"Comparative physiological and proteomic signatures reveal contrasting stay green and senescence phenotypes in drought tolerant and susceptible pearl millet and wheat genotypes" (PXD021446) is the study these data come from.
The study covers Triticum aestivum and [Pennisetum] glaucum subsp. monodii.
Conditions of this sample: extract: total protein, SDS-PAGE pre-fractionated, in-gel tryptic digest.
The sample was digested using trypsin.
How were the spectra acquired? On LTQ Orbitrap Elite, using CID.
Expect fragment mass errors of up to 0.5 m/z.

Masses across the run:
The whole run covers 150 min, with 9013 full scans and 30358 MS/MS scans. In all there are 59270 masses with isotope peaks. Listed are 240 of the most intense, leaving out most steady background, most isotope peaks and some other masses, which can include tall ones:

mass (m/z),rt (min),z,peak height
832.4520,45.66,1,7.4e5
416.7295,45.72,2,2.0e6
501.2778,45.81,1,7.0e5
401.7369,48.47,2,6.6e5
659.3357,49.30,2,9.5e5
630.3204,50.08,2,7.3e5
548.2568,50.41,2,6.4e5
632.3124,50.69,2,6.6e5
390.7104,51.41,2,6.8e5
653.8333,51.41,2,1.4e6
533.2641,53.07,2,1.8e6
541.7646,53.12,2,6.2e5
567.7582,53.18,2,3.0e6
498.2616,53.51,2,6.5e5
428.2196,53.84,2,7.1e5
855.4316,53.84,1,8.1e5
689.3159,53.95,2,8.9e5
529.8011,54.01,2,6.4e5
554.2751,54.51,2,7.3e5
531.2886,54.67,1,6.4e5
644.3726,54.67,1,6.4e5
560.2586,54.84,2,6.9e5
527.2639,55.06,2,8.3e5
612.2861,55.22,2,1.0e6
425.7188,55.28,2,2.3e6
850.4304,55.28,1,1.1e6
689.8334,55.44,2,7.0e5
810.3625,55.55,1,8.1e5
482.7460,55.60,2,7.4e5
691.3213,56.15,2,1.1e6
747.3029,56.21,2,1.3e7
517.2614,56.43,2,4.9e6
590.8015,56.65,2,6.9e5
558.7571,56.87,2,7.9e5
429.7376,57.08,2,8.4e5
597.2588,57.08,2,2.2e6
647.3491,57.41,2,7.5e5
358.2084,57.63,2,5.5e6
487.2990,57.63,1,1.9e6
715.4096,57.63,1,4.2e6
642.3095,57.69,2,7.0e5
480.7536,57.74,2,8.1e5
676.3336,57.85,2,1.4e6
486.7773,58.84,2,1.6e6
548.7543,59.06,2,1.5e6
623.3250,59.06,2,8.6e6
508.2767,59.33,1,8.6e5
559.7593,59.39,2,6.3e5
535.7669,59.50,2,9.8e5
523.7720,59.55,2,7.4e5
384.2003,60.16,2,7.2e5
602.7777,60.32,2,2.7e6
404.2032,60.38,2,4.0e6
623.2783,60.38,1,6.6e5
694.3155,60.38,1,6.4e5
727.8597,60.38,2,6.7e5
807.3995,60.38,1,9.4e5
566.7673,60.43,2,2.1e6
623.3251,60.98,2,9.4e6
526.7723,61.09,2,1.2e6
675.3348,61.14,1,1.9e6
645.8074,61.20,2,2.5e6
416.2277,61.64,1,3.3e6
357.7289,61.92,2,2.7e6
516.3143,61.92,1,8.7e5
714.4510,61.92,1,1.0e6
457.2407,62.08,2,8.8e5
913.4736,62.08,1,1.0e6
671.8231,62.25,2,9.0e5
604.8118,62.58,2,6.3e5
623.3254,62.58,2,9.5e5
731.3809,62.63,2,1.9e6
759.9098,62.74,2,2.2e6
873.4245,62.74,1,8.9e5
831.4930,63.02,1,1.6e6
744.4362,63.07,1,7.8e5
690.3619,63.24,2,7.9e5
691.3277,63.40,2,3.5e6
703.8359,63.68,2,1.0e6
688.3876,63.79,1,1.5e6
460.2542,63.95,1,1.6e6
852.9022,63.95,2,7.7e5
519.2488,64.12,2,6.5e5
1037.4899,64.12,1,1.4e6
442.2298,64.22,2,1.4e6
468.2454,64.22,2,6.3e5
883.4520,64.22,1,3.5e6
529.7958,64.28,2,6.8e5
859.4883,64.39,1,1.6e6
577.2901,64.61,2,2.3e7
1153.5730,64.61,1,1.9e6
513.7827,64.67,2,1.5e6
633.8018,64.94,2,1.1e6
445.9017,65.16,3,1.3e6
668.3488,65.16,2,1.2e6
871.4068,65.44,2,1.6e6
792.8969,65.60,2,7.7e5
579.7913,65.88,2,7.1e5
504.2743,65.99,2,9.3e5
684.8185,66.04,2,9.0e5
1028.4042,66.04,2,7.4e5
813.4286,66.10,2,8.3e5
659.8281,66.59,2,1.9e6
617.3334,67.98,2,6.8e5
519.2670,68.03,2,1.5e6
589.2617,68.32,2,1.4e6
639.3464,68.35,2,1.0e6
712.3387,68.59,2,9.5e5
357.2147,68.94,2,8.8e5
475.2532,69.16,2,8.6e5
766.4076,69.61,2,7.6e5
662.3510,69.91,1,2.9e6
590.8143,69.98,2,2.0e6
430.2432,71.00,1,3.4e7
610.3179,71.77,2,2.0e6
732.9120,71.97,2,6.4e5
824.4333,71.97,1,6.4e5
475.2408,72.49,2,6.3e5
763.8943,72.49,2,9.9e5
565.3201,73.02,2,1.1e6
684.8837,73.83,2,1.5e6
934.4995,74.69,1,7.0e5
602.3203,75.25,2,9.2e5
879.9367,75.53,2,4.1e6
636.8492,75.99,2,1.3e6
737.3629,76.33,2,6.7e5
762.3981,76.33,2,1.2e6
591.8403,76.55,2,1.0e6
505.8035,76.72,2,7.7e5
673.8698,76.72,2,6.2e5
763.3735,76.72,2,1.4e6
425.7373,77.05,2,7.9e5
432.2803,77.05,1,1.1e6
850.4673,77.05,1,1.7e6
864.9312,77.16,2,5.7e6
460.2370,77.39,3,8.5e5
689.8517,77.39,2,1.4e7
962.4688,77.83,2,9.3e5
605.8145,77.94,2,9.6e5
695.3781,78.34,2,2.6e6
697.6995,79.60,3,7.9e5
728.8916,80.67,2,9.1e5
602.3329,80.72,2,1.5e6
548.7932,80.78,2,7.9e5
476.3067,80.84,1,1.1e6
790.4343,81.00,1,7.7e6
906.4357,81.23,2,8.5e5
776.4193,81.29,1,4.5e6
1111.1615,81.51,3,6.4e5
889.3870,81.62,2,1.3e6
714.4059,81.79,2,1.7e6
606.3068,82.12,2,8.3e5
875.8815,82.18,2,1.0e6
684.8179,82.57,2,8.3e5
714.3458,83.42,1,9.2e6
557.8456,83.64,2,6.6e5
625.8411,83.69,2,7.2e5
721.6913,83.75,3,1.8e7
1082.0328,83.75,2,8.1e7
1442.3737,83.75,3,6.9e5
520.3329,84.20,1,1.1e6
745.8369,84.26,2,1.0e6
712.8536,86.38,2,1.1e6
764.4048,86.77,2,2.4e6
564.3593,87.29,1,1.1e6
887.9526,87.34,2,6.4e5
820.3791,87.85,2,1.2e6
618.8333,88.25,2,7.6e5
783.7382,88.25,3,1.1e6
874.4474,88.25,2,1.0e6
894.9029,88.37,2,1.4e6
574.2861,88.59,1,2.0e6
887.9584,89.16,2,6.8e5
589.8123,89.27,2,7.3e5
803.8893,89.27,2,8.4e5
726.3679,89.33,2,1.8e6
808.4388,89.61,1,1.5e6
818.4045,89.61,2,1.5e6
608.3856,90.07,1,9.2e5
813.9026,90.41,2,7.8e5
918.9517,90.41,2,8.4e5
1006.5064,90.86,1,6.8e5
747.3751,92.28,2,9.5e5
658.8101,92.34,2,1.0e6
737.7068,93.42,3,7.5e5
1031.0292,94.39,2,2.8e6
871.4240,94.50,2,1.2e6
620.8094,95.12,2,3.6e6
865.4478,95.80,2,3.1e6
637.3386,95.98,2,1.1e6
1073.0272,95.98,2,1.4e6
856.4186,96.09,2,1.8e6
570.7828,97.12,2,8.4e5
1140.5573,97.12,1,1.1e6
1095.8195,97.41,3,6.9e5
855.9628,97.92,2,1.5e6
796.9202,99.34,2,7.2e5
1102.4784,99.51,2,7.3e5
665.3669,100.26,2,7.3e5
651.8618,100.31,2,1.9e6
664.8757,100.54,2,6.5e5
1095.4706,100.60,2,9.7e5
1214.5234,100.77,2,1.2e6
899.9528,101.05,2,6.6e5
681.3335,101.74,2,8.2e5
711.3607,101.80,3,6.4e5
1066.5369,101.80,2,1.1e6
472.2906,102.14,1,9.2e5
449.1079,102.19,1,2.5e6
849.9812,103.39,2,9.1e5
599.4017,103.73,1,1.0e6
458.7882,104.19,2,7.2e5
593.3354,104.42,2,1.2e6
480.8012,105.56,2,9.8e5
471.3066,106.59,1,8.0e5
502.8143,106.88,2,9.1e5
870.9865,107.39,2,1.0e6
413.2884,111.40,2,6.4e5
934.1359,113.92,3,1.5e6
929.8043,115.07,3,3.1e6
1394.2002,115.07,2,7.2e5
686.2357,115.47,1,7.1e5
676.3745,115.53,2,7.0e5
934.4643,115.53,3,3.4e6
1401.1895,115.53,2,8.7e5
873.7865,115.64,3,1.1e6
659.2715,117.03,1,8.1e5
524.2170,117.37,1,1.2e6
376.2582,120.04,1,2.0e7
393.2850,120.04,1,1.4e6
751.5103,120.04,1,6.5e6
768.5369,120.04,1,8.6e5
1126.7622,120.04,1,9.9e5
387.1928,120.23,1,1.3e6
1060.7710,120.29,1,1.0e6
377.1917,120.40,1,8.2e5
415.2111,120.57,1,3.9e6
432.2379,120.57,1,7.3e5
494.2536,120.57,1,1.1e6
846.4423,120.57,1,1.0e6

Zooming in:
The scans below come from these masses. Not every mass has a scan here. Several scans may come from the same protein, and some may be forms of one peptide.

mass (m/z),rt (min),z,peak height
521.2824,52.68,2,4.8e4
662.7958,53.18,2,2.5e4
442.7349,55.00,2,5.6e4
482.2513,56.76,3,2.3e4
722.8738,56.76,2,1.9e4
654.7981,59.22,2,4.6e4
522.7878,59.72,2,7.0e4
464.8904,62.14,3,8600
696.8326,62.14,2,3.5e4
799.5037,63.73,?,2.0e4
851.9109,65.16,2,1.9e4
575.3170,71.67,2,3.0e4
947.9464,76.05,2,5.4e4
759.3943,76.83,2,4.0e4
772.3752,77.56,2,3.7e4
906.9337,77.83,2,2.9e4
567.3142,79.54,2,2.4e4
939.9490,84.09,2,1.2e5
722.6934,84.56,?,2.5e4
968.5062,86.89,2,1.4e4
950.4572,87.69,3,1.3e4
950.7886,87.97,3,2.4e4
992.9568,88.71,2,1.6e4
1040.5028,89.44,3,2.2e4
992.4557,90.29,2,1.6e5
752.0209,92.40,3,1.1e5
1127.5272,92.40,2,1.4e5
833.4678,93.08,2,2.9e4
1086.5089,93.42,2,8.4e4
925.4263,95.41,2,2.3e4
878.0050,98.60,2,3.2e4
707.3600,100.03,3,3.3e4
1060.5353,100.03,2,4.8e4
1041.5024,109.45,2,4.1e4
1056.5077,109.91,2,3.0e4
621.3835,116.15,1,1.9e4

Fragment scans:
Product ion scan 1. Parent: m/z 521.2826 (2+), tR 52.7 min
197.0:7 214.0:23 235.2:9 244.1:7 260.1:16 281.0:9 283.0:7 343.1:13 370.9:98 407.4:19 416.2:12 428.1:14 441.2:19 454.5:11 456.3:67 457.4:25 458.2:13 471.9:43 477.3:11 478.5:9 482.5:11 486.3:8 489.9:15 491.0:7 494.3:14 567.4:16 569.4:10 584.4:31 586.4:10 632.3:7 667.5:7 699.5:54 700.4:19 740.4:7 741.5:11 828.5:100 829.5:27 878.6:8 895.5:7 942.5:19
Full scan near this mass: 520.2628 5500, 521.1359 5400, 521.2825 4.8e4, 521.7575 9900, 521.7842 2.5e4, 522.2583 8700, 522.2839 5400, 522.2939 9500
Peptide call: VNEDQPVLK (confidence 99%)
Annotation: 197.0 = b2-NH3, 214.0 = b2, 260.1 = y2, 343.1 = b3, 441.2 = b4-NH3, 456.3 = y4, 457.4 = y4 iso1, 471.9 = y8++, 567.4 = y5-NH3, 584.4 = y5, 586.4 = b5, 699.5 = y6, 700.4 = y6 iso1, 828.5 = y7, 829.5 = y7 iso1, 878.6 = b8-NH3, 895.5 = b8, 942.5 = y8

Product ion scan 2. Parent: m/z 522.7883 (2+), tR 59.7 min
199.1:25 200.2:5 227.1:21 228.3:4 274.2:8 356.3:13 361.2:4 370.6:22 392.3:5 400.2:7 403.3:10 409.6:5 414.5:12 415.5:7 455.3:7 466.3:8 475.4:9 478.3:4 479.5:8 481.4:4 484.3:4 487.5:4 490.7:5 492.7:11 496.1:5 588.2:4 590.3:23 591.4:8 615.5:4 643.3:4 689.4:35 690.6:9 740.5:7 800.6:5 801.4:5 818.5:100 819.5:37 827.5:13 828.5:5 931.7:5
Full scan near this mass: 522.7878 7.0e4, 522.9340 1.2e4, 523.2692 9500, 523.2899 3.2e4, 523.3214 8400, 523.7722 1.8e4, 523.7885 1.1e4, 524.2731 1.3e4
Peptide call: IIEVDNSVR (confidence 99%)
Annotation: 199.1 = a2, 227.1 = b2, 274.2 = y2, 356.3 = b3, 361.2 = y3, 455.3 = b4, 466.3 = y8++, 475.4 = y4, 590.3 = y5, 591.4 = y5 iso1, 689.4 = y6, 690.6 = y6 iso1, 800.6 = y7-H2O, 818.5 = y7, 819.5 = y7 iso1, 931.7 = y8

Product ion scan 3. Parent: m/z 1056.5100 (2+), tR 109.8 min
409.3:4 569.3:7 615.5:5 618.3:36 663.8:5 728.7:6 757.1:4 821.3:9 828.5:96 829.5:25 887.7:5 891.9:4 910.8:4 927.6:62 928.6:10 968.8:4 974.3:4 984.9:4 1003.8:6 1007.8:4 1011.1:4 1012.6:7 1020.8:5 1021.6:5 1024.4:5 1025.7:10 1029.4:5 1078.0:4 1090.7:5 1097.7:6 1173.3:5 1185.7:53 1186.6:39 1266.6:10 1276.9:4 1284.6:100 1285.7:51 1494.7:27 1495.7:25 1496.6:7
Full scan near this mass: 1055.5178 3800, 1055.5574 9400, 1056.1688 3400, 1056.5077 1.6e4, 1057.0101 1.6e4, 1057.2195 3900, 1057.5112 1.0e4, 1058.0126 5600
Peptide call: HYFGDFFDGVVPLPTNSTV (confidence 60%)
Annotation: 618.3 = y6, 828.5 = y8, 829.5 = y8 iso1, 927.6 = y9, 928.6 = y9 iso1, 1029.4 = b8, 1185.7 = b10, 1186.6 = b10 iso1, 1266.6 = b11-H2O, 1284.6 = b11, 1285.7 = b11 iso1, 1494.7 = b13, 1495.7 = b13 iso1

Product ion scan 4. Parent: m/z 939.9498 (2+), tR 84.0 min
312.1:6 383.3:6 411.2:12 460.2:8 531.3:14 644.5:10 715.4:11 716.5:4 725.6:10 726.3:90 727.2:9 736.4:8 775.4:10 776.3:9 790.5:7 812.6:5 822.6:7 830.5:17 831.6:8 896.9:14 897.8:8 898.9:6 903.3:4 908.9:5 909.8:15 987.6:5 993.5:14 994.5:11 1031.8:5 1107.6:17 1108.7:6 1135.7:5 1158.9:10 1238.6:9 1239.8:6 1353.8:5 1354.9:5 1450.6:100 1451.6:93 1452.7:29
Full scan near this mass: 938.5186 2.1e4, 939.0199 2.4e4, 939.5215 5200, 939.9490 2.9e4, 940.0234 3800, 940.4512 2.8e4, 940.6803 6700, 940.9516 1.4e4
Peptide call: LESVPDMNYDALASTPR (confidence 99%)
Annotation: 312.1 = b3-H2O, 411.2 = b4-H2O, 460.2 = y4, 531.3 = y5, 644.5 = y6, 715.4 = y7, 716.5 = y7 iso1, 726.3 = y13++, 775.4 = y14++, 830.5 = y8, 831.6 = y8 iso1, 993.5 = y9, 994.5 = y9 iso1, 1107.6 = y10, 1108.7 = y10 iso1, 1238.6 = y11, 1239.8 = y11 iso1, 1353.8 = y12, 1354.9 = y12 iso1, 1450.6 = y13, 1451.6 = y13 iso1

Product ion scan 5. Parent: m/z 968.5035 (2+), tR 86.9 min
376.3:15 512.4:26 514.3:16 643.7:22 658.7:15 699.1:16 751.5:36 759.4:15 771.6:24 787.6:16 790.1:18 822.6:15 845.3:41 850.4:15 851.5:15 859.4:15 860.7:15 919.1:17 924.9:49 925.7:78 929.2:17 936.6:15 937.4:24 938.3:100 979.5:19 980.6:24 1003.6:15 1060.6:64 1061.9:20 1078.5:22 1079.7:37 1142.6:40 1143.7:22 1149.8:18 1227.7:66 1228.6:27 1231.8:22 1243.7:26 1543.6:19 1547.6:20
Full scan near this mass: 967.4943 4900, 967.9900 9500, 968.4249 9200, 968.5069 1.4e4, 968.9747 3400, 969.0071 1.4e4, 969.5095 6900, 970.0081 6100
Peptide call: IYVVDDK[Carbamyl]GDTEGVITLR (confidence 40%)
Annotation: 376.3 = b3, 658.7 = y6, 787.6 = y7, 859.4 = b7-NH3, 1003.6 = y9, 1060.6 = y10, 1149.8 = b10, 1231.8 = y11, 1547.6 = b14

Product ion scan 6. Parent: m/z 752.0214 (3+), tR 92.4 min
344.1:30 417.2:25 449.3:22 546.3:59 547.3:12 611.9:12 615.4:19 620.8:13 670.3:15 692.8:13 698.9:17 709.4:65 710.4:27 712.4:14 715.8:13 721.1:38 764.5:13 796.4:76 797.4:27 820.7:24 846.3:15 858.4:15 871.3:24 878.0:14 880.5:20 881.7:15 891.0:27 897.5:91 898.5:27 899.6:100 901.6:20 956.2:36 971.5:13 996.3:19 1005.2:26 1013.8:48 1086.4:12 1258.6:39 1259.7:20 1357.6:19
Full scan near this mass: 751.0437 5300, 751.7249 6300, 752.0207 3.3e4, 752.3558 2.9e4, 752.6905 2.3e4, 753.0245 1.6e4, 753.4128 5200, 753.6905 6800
Peptide call: DLDLGTNELDGDVTSYEK[Carbamyl]AR (confidence 90%)
Annotation: 344.1 = b3, 417.2 = y3, 449.3 = y7++, 546.3 = y4, 547.3 = y4 iso1, 615.4 = b6, 620.8 = b12-H2O++, 698.9 = y12++, 709.4 = y5, 710.4 = y5 iso1, 712.4 = b7-NH3, 721.1 = b14-H2O++, 764.5 = b15-H2O++, 796.4 = y6, 797.4 = y6 iso1, 820.7 = y14++, 858.4 = b8, 871.3 = y15++, 880.5 = y7-NH3, 897.5 = y7, 898.5 = y7 iso1, 899.6 = y16++, 956.2 = y17++, 971.5 = b9, 1005.2 = b18++, 1013.8 = y18++, 1086.4 = b10, 1258.6 = b12, 1259.7 = b12 iso1, 1357.6 = b13

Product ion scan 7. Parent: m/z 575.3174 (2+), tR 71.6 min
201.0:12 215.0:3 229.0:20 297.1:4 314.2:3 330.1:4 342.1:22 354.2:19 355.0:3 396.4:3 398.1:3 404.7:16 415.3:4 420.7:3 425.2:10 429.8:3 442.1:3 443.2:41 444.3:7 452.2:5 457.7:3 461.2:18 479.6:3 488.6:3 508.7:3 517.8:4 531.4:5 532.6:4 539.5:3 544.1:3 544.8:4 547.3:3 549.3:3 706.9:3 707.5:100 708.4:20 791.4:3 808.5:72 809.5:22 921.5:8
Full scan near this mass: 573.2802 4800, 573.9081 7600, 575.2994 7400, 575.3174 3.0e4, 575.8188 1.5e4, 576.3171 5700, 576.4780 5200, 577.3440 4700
Peptide call: DLITPTYK[Carbamyl]R (confidence 85%)
Annotation: 201.0 = a2, 229.0 = b2, 314.2 = a3, 342.1 = b3, 354.2 = y5++, 404.7 = y6++, 415.3 = a4, 425.2 = b4-H2O, 443.2 = b4, 444.3 = b4 iso1, 461.2 = y7++, 517.8 = y8++, 707.5 = y5, 708.4 = y5 iso1, 791.4 = y6-NH3, 808.5 = y6, 809.5 = y6 iso1, 921.5 = y7

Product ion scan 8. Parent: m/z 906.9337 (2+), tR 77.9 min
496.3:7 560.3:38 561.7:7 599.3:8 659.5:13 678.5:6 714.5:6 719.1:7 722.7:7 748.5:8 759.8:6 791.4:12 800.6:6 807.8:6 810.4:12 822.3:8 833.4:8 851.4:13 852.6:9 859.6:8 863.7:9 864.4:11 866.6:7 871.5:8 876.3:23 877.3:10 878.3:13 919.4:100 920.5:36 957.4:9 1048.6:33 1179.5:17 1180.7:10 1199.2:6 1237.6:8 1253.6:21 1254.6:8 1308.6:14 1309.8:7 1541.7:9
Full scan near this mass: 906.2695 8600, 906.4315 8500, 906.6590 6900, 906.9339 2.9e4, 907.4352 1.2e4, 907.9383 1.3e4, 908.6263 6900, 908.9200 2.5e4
Peptide call: unassigned

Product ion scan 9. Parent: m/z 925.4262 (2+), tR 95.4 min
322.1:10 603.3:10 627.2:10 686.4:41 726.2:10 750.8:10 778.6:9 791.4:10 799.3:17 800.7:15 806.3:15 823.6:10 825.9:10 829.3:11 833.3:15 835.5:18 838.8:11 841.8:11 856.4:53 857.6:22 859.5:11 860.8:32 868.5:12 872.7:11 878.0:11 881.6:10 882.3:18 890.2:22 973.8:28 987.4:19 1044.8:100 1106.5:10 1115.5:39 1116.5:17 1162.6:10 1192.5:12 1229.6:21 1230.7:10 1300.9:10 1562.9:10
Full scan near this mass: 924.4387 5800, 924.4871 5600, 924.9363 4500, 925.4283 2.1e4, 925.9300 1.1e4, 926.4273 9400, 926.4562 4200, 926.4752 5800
Peptide call: SSIFDANAGMGLSSSFMK (confidence 99%)
Annotation: 603.3 = b6-H2O, 686.4 = y6, 799.3 = y7, 806.3 = b8, 856.4 = y8, 987.4 = y9, 1115.5 = y11, 1116.5 = y11 iso1, 1229.6 = y12, 1230.7 = y12 iso1

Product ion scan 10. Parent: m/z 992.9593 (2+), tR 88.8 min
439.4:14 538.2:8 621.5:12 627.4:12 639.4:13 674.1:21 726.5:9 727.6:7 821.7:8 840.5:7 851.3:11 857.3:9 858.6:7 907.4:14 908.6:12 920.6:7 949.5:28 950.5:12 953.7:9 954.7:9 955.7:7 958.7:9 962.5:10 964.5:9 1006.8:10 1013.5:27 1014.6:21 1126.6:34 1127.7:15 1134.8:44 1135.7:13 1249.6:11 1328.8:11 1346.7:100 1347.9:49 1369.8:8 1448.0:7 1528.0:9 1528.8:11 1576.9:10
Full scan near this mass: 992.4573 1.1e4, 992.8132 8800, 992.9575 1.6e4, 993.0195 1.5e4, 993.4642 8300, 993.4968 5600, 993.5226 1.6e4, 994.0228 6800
Peptide call: DLDLGTNELDGDVTSYEK as its M+1 isotope (confidence 90%)
Annotation: 439.4 = y3 or b4-H2O, 627.4 = y5, 726.5 = y6, 840.5 = b8-H2O, 858.6 = b8, 1013.5 = y9, 1014.6 = y9 iso1, 1126.6 = y10, 1127.7 = y10 iso1, 1369.8 = y12, 1528.0 = y14 or b15-H2O, 1528.8 = b15-NH3

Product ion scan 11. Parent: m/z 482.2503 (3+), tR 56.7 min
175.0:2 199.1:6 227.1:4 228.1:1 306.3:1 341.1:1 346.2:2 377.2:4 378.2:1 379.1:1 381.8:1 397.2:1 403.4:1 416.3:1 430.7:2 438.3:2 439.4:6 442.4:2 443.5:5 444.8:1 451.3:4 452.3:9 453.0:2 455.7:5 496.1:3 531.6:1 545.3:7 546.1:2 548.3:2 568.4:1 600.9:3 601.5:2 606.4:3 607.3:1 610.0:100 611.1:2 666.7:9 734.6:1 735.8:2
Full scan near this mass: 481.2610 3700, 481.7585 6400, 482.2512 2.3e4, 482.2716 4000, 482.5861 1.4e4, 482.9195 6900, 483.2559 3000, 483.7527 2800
Peptide call: IIEVDNSVREDR (confidence 98%)
Annotation: 199.1 = a2, 227.1 = b2, 377.2 = b7-H2O++, 545.3 = y9++, 600.9 = y10-H2O++, 610.0 = y10++, 666.7 = y11++

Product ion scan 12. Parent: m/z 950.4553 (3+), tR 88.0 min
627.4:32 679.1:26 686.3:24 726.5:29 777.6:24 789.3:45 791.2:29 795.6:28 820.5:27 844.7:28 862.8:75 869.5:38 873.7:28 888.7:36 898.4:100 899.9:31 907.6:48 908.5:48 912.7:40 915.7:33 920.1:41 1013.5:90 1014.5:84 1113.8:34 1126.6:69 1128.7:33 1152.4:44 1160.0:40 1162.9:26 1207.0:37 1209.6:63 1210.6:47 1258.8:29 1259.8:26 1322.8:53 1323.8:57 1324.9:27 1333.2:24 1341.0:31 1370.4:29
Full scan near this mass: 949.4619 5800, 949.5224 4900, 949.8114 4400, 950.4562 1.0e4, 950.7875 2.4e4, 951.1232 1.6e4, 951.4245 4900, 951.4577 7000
Peptide call: AVYVNYRDLDLGTNELDGDVTSYEK (confidence 90%)
Annotation: 627.4 = y5, 726.5 = y6, 862.8 = b15++, 898.4 = y8, 1013.5 = y9, 1126.6 = y10, 1152.4 = y20++, 1162.9 = b21++, 1209.6 = b10, 1210.6 = b10 iso1, 1258.8 = y22++, 1322.8 = b11

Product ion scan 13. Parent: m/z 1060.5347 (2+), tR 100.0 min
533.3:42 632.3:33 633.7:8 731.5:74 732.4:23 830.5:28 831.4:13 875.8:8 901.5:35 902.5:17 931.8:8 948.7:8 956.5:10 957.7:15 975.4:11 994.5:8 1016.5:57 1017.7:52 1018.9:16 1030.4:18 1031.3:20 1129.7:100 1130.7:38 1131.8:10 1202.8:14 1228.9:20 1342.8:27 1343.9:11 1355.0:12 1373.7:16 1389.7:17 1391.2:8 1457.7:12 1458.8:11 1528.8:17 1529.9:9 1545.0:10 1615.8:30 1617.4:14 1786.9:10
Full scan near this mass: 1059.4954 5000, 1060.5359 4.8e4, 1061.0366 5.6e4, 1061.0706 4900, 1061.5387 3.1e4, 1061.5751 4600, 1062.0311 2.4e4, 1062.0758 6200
Peptide call: K[Carbamyl]YGLSADNVLDAVVVDADGR (confidence 80%); else [Carbamyl]-KYGLSADNVLDAVVVDADGR (confidence 10%)
Same sequence; the site is what is uncertain.
Annotation for the first candidate: 533.3 = y5, 632.3 = y6, 731.5 = y7, 732.4 = y7 iso1, 830.5 = y8, 831.4 = y8 iso1, 901.5 = y9, 902.5 = y9 iso1, 975.4 = y19++, 1016.5 = y10, 1129.7 = y11, 1130.7 = y11 iso1, 1228.9 = y12, 1342.8 = y13, 1343.9 = y13 iso1, 1389.7 = b13, 1457.7 = y14, 1458.8 = y14 iso1, 1528.8 = y15, 1529.9 = y15 iso1, 1615.8 = y16

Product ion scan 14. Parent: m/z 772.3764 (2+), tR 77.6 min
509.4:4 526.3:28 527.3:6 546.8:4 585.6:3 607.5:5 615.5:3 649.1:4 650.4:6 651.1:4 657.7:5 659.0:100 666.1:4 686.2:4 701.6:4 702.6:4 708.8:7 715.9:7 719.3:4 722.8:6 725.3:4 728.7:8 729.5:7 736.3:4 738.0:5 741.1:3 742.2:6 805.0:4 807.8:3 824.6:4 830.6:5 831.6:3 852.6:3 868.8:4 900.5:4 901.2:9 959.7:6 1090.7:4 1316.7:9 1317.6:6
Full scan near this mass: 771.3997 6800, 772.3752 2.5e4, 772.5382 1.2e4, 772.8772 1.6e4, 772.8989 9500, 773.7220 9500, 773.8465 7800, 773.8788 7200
Peptide call: NLPEMEEDNAIIR (confidence 50%)
Annotation: 659.0 = y11++, 701.6 = y6, 830.6 = y7, 831.6 = y7 iso1, 959.7 = y8, 1090.7 = y9, 1316.7 = y11, 1317.6 = y11 iso1

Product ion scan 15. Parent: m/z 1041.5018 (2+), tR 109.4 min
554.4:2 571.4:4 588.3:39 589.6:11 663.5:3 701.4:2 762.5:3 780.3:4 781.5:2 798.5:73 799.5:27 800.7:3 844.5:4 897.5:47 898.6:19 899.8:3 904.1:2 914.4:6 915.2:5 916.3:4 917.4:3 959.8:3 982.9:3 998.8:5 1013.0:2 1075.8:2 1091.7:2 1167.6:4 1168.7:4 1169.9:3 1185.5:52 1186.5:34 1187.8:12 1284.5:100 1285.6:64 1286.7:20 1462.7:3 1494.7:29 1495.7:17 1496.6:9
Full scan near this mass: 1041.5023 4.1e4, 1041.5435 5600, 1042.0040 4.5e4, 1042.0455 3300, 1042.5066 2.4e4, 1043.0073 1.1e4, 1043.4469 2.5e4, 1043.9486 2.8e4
Peptide call: HYFGDFFDGVVPLPANSTV (confidence 90%)
Annotation: 571.4 = y6-NH3, 588.3 = y6, 701.4 = y7, 780.3 = y8-H2O, 798.5 = y8, 799.5 = y8 iso1, 897.5 = y9, 898.6 = y9 iso1, 914.4 = b7, 1168.7 = y12, 1185.5 = b10, 1186.5 = b10 iso1, 1284.5 = b11, 1285.6 = b11 iso1, 1462.7 = y14, 1494.7 = b13, 1495.7 = b13 iso1

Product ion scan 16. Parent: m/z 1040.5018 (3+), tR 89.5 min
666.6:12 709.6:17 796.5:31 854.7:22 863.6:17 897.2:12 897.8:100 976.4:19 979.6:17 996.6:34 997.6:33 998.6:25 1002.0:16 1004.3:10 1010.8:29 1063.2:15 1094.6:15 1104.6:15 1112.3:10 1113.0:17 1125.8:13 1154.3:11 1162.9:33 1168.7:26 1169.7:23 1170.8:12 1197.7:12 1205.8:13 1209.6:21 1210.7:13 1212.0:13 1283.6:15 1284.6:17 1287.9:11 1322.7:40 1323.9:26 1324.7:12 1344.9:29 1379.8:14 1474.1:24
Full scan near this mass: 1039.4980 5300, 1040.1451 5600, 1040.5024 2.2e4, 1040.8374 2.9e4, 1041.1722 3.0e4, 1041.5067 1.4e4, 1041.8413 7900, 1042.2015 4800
Peptide call: AVYVNYRDLDLGTNELDGDVTSYEK[Carbamyl]AR (confidence 40%)
Annotation: 796.5 = y6, 976.4 = b17++, 996.6 = y8, 1094.6 = b9, 1112.3 = b20++, 1162.9 = b21++, 1168.7 = y10, 1169.7 = y10 iso1, 1205.8 = y21++, 1209.6 = b10, 1210.7 = b10 iso1, 1283.6 = y11, 1287.9 = b23++, 1322.7 = b11, 1323.9 = b11 iso1, 1379.8 = b12

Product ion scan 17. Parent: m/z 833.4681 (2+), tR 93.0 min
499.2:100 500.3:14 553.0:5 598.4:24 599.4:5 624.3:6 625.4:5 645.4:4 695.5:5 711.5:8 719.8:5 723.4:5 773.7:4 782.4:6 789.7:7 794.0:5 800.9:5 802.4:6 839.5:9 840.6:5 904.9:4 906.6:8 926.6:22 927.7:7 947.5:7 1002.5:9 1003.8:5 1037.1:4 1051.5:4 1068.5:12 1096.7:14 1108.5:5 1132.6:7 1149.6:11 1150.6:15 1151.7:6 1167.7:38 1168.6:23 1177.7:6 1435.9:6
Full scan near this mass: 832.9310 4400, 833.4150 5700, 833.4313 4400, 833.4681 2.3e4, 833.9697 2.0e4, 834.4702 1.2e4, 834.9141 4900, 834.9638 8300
Peptide call: VDLGNAGLSGALVPGLGR (confidence 90%)
Annotation: 499.2 = y5 or b5, 598.4 = y6, 711.5 = y7, 723.4 = b8-NH3, 782.4 = y8, 839.5 = y9, 840.6 = y9 iso1, 926.6 = y10, 927.7 = y10 iso1, 1051.5 = b12-NH3, 1068.5 = b12, 1096.7 = y12, 1149.6 = b13-H2O or y13-H2O, 1150.6 = b13-NH3 or y13-NH3, 1167.7 = y13, 1168.6 = y13 iso1

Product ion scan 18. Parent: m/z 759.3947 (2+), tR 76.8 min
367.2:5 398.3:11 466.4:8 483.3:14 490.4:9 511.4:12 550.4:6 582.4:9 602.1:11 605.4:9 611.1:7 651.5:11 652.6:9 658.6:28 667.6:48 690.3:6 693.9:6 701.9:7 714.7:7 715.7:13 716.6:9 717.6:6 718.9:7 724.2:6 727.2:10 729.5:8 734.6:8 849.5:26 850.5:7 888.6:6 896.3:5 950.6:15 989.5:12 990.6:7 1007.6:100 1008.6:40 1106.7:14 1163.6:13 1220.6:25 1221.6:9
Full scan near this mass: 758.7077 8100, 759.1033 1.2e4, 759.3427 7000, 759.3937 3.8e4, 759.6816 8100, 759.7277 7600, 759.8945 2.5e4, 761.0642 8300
Peptide call: LALGGVGTDEDTLTR (confidence 99%)
Annotation: 483.3 = a6, 490.4 = y4, 511.4 = b6, 550.4 = b7-H2O, 582.4 = y11++, 602.1 = y12-H2O++, 605.4 = y5, 611.1 = y12++, 667.6 = y13++, 693.9 = y14-H2O++, 734.6 = y6, 849.5 = y7, 850.5 = y7 iso1, 950.6 = y8, 989.5 = y9-H2O, 1007.6 = y9, 1008.6 = y9 iso1, 1106.7 = y10, 1163.6 = y11, 1220.6 = y12, 1221.6 = y12 iso1

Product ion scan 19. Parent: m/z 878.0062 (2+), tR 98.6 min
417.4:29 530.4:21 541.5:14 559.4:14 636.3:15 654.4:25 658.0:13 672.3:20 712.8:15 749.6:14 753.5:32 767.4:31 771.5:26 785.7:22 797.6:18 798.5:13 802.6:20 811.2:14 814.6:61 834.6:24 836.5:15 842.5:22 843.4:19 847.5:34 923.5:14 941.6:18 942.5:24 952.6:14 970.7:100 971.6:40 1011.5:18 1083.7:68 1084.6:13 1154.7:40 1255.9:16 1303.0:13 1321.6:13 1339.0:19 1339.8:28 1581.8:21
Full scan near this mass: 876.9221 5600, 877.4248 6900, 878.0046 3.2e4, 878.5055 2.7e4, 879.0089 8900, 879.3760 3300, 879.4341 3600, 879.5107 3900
Peptide call: LISDATALVGNGLIELR (confidence 55%); else LISDATALGVNGLIELR (confidence 35%)
These differ by one swap of neighbours.
Annotation for the first candidate: 417.4 = y3, 530.4 = y4, 654.4 = b7-H2O, 672.3 = b7, 767.4 = b8-H2O, 785.7 = b8, 814.6 = y7, 941.6 = b10, 952.6 = y9-H2O, 970.7 = y9, 971.6 = y9 iso1, 1083.7 = y10, 1084.6 = y10 iso1, 1154.7 = y11, 1255.9 = y12, 1339.0 = b14

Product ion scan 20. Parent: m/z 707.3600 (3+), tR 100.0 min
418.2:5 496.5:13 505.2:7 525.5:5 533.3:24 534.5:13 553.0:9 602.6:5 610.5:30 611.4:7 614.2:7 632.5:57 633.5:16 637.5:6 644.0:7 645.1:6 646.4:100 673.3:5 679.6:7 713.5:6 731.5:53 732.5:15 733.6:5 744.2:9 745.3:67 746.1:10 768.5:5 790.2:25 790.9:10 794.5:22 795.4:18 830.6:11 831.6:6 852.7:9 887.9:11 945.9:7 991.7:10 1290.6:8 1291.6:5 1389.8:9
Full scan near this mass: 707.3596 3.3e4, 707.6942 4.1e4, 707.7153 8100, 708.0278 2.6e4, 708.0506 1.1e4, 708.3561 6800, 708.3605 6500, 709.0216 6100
Peptide call: K[Carbamyl]YGLSADNVLDAVVVDADGR (confidence 75%); else [Carbamyl]-KYGLSADNVLDAVVVDADGR (confidence 10%)
Same sequence; the site is what is uncertain.
Annotation for the first candidate: 418.2 = y4, 496.5 = b9++, 533.3 = y5, 553.0 = b10++, 610.5 = b11++, 632.5 = y6, 633.5 = y6 iso1, 713.5 = y7-H2O, 731.5 = y7, 732.5 = y7 iso1, 745.3 = b14++, 794.5 = b15++, 830.6 = y8, 831.6 = y8 iso1, 887.9 = b17++, 991.7 = b9, 1290.6 = b12, 1291.6 = b12 iso1, 1389.8 = b13

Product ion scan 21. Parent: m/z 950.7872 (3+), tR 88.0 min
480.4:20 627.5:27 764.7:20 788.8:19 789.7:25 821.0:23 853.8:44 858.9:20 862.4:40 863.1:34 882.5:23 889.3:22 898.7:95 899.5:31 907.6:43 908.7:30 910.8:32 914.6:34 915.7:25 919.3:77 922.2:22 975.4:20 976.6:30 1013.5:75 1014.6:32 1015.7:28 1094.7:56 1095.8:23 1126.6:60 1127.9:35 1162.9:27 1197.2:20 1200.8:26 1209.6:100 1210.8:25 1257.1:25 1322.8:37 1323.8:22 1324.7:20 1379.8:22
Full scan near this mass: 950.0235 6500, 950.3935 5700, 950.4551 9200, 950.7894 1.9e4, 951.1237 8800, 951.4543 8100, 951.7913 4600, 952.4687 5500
Peptide call: AVYVNYRDLDLGTNELDGDVTSYEK as its M+1 isotope (confidence 85%)
Annotation: 627.5 = y5, 764.7 = y14++, 821.0 = y15++, 862.4 = b15++, 898.7 = y8, 899.5 = y8 iso1, 919.3 = b16++, 976.6 = b17++, 1013.5 = y9, 1014.6 = y9 iso1, 1094.7 = b9, 1095.8 = b9 iso1, 1126.6 = y10, 1162.9 = b21++, 1197.2 = b22-H2O++, 1322.8 = b11, 1323.8 = b11 iso1, 1379.8 = b12

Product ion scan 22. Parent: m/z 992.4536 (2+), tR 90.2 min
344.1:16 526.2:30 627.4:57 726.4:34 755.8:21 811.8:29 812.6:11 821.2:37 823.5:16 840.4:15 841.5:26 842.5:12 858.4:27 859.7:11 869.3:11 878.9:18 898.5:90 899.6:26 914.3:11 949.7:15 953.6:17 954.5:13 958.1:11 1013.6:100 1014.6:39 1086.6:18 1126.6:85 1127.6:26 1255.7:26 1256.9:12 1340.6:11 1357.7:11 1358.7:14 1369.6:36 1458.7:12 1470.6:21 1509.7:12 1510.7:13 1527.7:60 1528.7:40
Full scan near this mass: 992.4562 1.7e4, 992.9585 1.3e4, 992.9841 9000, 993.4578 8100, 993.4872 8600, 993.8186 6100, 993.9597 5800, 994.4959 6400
Against scan 12, this peptide measures about 865.45 Da lighter. Recurring here: that scan's y5, y6, y8, y9 and y10. Shifted by that mass: scan 12's b10 to 344.1 (b3 here).
Peptide call: DLDLGTNELDGDVTSYEK (confidence 99%)
Annotation: 344.1 = b3, 526.2 = y4, 627.4 = y5, 726.4 = y6, 821.2 = y15++, 823.5 = y7-H2O, 840.4 = b8-H2O, 841.5 = y7, 842.5 = y7 iso1, 858.4 = b8, 898.5 = y8, 899.6 = y8 iso1, 1013.6 = y9, 1014.6 = y9 iso1, 1086.6 = b10, 1126.6 = y10, 1127.6 = y10 iso1, 1255.7 = y11, 1340.6 = b13-NH3, 1357.7 = b13, 1369.6 = y12, 1458.7 = b14, 1470.6 = y13, 1509.7 = y14-H2O, 1527.7 = y14, 1528.7 = y14 iso1

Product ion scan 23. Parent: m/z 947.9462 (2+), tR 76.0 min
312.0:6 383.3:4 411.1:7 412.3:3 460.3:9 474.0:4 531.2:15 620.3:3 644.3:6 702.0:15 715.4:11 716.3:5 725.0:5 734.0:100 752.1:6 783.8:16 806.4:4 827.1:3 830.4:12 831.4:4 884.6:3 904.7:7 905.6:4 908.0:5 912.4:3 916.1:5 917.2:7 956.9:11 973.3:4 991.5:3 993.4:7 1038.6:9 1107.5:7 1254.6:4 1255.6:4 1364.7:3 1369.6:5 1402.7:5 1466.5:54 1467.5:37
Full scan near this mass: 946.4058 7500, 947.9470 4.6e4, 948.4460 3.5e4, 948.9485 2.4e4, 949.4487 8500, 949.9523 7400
Relative to scan 4, this peptide measures about 15.99 Da heavier. The peaks in common include that scan's y4, y5, y6, y7, y8, y9 and y10. Shifted by that mass, divided by the ion's charge: scan 4's y11 to 1254.6, y12 to 1369.6, y13 to 1466.5, y13++ to 734.0, y14++ to 783.8.
Peptide call: LESVPDM[Oxidation]NYDALASTPR (confidence 99%)
Annotation: 312.0 = b3-H2O, 411.1 = b4-H2O, 460.3 = y4, 531.2 = y5, 644.3 = y6, 715.4 = y7, 716.3 = y7 iso1, 734.0 = y13++, 783.8 = y14++, 830.4 = y8, 831.4 = y8 iso1, 993.4 = y9, 1107.5 = y10, 1254.6 = y11, 1364.7 = b12, 1369.6 = y12, 1466.5 = y13, 1467.5 = y13 iso1

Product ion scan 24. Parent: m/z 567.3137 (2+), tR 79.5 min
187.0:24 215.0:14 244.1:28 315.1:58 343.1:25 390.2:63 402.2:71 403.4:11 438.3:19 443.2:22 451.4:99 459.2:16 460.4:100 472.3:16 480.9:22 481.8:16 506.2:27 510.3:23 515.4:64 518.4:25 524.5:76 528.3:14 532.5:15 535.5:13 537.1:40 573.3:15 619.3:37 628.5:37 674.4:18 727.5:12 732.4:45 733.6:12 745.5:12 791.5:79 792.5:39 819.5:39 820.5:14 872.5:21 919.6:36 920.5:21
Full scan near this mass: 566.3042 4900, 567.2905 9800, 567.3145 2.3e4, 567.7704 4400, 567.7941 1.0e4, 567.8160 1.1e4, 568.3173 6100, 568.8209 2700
Peptide call: DVQYLLSAPK (confidence 99%)
Annotation: 244.1 = y2, 315.1 = a3 or y3, 343.1 = b3, 402.2 = y4, 403.4 = y4 iso1, 460.4 = y8++, 506.2 = b4, 515.4 = y5, 619.3 = b5, 628.5 = y6, 732.4 = b6, 733.6 = b6 iso1, 791.5 = y7, 792.5 = y7 iso1, 819.5 = b7, 820.5 = b7 iso1, 872.5 = b8-H2O, 919.6 = y8, 920.5 = y8 iso1

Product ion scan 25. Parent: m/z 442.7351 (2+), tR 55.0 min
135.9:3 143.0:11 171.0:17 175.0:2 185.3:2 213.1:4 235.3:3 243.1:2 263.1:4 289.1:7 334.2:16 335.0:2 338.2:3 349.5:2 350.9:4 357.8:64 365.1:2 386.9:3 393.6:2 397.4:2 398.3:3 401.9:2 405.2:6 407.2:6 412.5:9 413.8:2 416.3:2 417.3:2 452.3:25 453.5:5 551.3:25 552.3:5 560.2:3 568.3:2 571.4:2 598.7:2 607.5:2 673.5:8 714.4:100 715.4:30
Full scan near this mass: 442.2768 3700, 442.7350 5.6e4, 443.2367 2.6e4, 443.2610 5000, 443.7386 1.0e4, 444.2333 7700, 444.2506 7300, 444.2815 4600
Peptide call: AVYVNYR (confidence 99%)
Annotation: 143.0 = a2, 171.0 = b2, 175.0 = y1, 334.2 = b3, 338.2 = y2, 357.8 = y5++, 405.2 = a4, 407.2 = y6++, 452.3 = y3, 551.3 = y4, 552.3 = y4 iso1, 714.4 = y5, 715.4 = y5 iso1

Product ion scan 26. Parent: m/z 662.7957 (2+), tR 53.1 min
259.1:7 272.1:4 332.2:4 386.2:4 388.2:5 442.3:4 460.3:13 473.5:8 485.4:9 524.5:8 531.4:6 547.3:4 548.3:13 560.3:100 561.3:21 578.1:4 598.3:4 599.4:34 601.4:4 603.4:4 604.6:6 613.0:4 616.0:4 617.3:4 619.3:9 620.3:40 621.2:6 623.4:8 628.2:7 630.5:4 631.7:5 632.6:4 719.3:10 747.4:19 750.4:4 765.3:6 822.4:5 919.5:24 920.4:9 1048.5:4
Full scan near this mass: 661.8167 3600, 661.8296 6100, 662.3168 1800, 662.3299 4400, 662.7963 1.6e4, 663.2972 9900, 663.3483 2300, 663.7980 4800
Peptide call: EM[Oxidation]EPYVSSNPR (confidence 99%)
Annotation: 259.1 = b2-H2O, 272.1 = y2, 386.2 = y3, 388.2 = b3-H2O, 460.3 = y8++, 560.3 = y5, 561.3 = y5 iso1, 598.3 = y10++, 747.4 = b6-H2O, 765.3 = b6, 822.4 = y7, 919.5 = y8, 920.4 = y8 iso1, 1048.5 = y9

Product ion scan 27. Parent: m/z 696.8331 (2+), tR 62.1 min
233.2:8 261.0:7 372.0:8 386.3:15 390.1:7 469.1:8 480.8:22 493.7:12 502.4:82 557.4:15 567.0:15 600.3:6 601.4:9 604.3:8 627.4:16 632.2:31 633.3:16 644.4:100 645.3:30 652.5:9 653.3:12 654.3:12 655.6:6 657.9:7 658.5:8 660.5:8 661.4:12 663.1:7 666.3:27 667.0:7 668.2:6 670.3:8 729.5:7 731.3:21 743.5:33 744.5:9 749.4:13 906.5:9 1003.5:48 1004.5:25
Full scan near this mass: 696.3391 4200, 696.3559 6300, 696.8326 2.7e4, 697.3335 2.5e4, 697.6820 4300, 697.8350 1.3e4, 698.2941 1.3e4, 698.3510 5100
Peptide call: EMEPYVSK[Carbamyl]NPR (confidence 85%)
Annotation: 233.2 = a2, 261.0 = b2, 386.3 = y3, 390.1 = b3, 469.1 = b4-H2O, 502.4 = y8++, 557.4 = y4, 567.0 = y9++, 627.4 = y5-NH3, 632.2 = y10++ or b5-H2O, 644.4 = y5, 645.3 = y5 iso1, 731.3 = b6-H2O, 743.5 = y6, 744.5 = y6 iso1, 749.4 = b6, 906.5 = y7, 1003.5 = y8, 1004.5 = y8 iso1

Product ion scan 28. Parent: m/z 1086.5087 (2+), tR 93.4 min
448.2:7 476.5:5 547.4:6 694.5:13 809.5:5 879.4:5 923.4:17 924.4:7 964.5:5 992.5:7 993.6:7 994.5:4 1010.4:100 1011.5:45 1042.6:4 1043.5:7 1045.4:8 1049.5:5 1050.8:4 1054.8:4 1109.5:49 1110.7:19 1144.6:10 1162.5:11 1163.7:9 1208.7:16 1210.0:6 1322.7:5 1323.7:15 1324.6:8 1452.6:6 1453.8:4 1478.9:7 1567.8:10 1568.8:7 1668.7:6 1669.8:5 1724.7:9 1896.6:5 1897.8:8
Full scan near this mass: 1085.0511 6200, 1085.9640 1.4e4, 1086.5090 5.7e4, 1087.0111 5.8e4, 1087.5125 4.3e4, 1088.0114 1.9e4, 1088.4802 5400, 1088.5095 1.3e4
Peptide call: GILGYTDEDVVSNDFVGDTR (confidence 99%)
Annotation: 448.2 = y4, 547.4 = y5, 694.5 = y6, 809.5 = y7, 923.4 = y8, 924.4 = y8 iso1, 964.5 = b9, 1010.4 = y9, 1011.5 = y9 iso1, 1045.4 = b10-H2O, 1109.5 = y10, 1110.7 = y10 iso1, 1144.6 = b11-H2O, 1162.5 = b11, 1208.7 = y11, 1323.7 = y12, 1324.6 = y12 iso1, 1452.6 = y13, 1453.8 = y13 iso1, 1567.8 = y14, 1568.8 = y14 iso1, 1668.7 = y15, 1669.8 = y15 iso1, 1724.7 = b16

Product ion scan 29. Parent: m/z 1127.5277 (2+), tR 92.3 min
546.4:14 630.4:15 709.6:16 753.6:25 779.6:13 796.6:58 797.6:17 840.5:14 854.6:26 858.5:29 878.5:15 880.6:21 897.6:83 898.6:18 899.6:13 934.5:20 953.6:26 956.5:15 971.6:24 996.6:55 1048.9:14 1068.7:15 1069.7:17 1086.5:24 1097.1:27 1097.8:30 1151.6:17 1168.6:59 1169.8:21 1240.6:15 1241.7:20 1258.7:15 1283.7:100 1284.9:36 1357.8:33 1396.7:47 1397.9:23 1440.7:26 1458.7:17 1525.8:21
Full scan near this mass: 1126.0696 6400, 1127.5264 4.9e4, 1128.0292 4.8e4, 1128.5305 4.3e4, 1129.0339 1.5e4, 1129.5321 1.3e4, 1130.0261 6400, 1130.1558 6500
Same neutral mass as scan 6, at another charge and at about the same time. Recurring here: that scan's b8, b9, b10, b12, b13, y4, y6 and y7.
Peptide call: DLDLGTNELDGDVTSYEK[Carbamyl]AR (confidence 90%)
Annotation: 546.4 = y4, 796.6 = y6, 797.6 = y6 iso1, 840.5 = b8-H2O, 858.5 = b8, 880.6 = y7-NH3, 897.6 = y7, 898.6 = y7 iso1, 953.6 = b9-H2O, 971.6 = b9, 996.6 = y8, 1086.5 = b10, 1151.6 = y10-NH3, 1168.6 = y10, 1169.8 = y10 iso1, 1240.6 = b12-H2O, 1258.7 = b12, 1283.7 = y11, 1357.8 = b13, 1396.7 = y12, 1397.9 = y12 iso1, 1440.7 = b14-H2O, 1458.7 = b14, 1525.8 = y13

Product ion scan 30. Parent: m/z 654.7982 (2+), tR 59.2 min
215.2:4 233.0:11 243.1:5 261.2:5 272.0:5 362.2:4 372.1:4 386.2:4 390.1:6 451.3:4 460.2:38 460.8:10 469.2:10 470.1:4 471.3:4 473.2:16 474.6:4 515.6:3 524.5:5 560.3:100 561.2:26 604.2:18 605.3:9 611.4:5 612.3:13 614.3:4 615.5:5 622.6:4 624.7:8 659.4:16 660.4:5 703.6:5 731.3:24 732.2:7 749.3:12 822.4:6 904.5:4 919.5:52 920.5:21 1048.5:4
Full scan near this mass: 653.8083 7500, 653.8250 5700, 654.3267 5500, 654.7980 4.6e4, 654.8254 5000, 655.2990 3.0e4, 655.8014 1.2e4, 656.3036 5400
Compared with scan 26, the neutral mass is about 16.00 Da lighter. Recurring here: that scan's y3, y5, y7, y8, y8++ and y9. Moved by the same mass: scan 26's b6 to 749.3.
Peptide call: EMEPYVSSNPR (confidence 99%)
Annotation: 233.0 = a2, 243.1 = b2-H2O, 261.2 = b2, 362.2 = a3, 372.1 = b3-H2O, 386.2 = y3, 390.1 = b3, 460.2 = y8++, 469.2 = b4-H2O, 470.1 = b4-H2O iso1, 473.2 = y4, 560.3 = y5, 561.2 = y5 iso1, 659.4 = y6, 660.4 = y6 iso1, 731.3 = b6-H2O, 732.2 = b6-H2O iso1, 749.3 = b6, 822.4 = y7, 919.5 = y8, 920.5 = y8 iso1, 1048.5 = y9

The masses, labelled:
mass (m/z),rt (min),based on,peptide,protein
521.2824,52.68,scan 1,VNEDQPVLK,CBS domain-containing protein (A0A9R1JG43)
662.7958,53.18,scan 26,EM[Oxidation]EPYVSSNPR,FAD-binding PCMH-type domain-containing protein (A0A3B6A203)
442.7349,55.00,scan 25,AVYVNYR,FAD-binding PCMH-type domain-containing protein (A0A3B6A203)
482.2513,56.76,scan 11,IIEVDNSVREDR,Translocon Sec61/SecY plug domain-containing protein (A0A9R1G7G6)
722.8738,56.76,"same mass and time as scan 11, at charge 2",IIEVDNSVREDR,Translocon Sec61/SecY plug domain-containing protein (A0A9R1G7G6)
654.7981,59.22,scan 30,EMEPYVSSNPR,FAD-binding PCMH-type domain-containing protein (A0A3B6A203)
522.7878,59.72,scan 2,IIEVDNSVR,Translocon Sec61/SecY plug domain-containing protein (A0A9R1G7G6)
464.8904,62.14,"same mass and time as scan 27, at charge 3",EMEPYVSK[Carbamyl]NPR,a variant or close relative of FAD-binding PCMH-type domain-containing protein (A0A3B6A203)
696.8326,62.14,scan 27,EMEPYVSK[Carbamyl]NPR,a variant or close relative of FAD-binding PCMH-type domain-containing protein (A0A3B6A203)
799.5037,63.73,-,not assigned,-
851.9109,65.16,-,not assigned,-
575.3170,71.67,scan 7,DLITPTYK[Carbamyl]R,Long-chain-fatty-acid--CoA ligase (A0A9R1F688)
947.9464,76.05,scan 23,LESVPDM[Oxidation]NYDALASTPR,Long-chain-fatty-acid--CoA ligase (A0A9R1F688)
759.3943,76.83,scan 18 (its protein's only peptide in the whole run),LALGGVGTDEDTLTR,Annexin (A0A9R1I9Z9) (rests on one peptide)
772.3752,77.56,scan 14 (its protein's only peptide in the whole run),NLPEMEEDNAIIR (only a guess),"Uncharacterized protein (A0A3B6PF76), if the peptide is right (rests on one peptide)"
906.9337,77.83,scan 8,not assigned,-
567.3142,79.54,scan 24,DVQYLLSAPK,CBS domain-containing protein (A0A9R1JG43)
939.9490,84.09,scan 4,LESVPDMNYDALASTPR,Long-chain-fatty-acid--CoA ligase (A0A9R1F688)
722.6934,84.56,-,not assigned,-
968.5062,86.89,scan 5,IYVVDDK[Carbamyl]GDTEGVITLR (only a guess),"CBS domain-containing protein (A0A9R1JG43), if the peptide is right"
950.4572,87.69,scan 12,AVYVNYRDLDLGTNELDGDVTSYEK,FAD-binding PCMH-type domain-containing protein (A0A3B6A203)
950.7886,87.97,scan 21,AVYVNYRDLDLGTNELDGDVTSYEK as its M+1 isotope,FAD-binding PCMH-type domain-containing protein (A0A3B6A203)
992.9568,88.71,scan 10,DLDLGTNELDGDVTSYEK as its M+1 isotope,FAD-binding PCMH-type domain-containing protein (A0A3B6A203)
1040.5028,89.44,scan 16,AVYVNYRDLDLGTNELDGDVTSYEK[Carbamyl]AR (only a guess),"FAD-binding PCMH-type domain-containing protein (A0A3B6A203), if the peptide is right"
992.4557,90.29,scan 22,DLDLGTNELDGDVTSYEK,FAD-binding PCMH-type domain-containing protein (A0A3B6A203)
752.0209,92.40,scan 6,DLDLGTNELDGDVTSYEK[Carbamyl]AR,FAD-binding PCMH-type domain-containing protein (A0A3B6A203)
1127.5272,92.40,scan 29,DLDLGTNELDGDVTSYEK[Carbamyl]AR,FAD-binding PCMH-type domain-containing protein (A0A3B6A203)
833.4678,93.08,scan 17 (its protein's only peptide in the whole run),VDLGNAGLSGALVPGLGR,Leucine-rich repeat-containing N-terminal plant-type domain-containing protein (A0A9R1FCF4) (rests on one peptide)
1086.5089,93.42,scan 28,GILGYTDEDVVSNDFVGDTR,Glyceraldehyde 3-phosphate dehydrogenase NAD(P) binding domain-containing protein (A0A9R1MPC7)
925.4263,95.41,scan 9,SSIFDANAGMGLSSSFMK,Glyceraldehyde 3-phosphate dehydrogenase NAD(P) binding domain-containing protein (A0A9R1MPC7)
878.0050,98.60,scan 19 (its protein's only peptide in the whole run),LISDATALVGNGLIELR (uncertain),"Prohibitin (A0A3B6QEI3), if the peptide is right (rests on one peptide)"
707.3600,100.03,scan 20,K[Carbamyl]YGLSADNVLDAVVVDADGR (site uncertain),a variant or close relative of FAD-binding PCMH-type domain-containing protein (A0A3B6A203)
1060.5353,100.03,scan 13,K[Carbamyl]YGLSADNVLDAVVVDADGR (site uncertain),a variant or close relative of FAD-binding PCMH-type domain-containing protein (A0A3B6A203)
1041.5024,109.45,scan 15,HYFGDFFDGVVPLPANSTV,a variant or close relative of CBS domain-containing protein (A0A9R1JG43)
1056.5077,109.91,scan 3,HYFGDFFDGVVPLPTNSTV (uncertain),"CBS domain-containing protein (A0A9R1JG43), if the peptide is right"
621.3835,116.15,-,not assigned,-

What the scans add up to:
- Scans 1, 15 and 24: 3 peptides of CBS domain-containing protein (CAMPLR22A2D_LOCUS2805, A0A9R1JG43, Triticum aestivum) or of its close relatives. Scans 3 and 5 may belong here too.
- Scans 2 and 11: 2 peptides of Translocon Sec61/SecY plug domain-containing protein (CFC21_051352, A0A9R1G7G6, Triticum aestivum). These scans cover residues 136-147 of its 510 residues.
- Scans 4, 7 and 23: 2 peptides of Long-chain-fatty-acid--CoA ligase (CFC21_035642, A0A9R1F688, Triticum aestivum). These scans cover residues 451-467 and 629-637 of its 671 residues.
- Scans 6, 10, 12, 13, 20, 21, 22, 25, 26, 27, 29 and 30: 7 peptides of FAD-binding PCMH-type domain-containing protein (LOC123183295, A0A3B6A203, Triticum aestivum) or of its close relatives. Scan 16 may belong here too.
- Scans 9 and 28: 2 peptides of Glyceraldehyde 3-phosphate dehydrogenase NAD(P) binding domain-containing protein (CFC21_111145, A0A9R1MPC7, Triticum aestivum). These scans cover residues 369-406 of its 432 residues.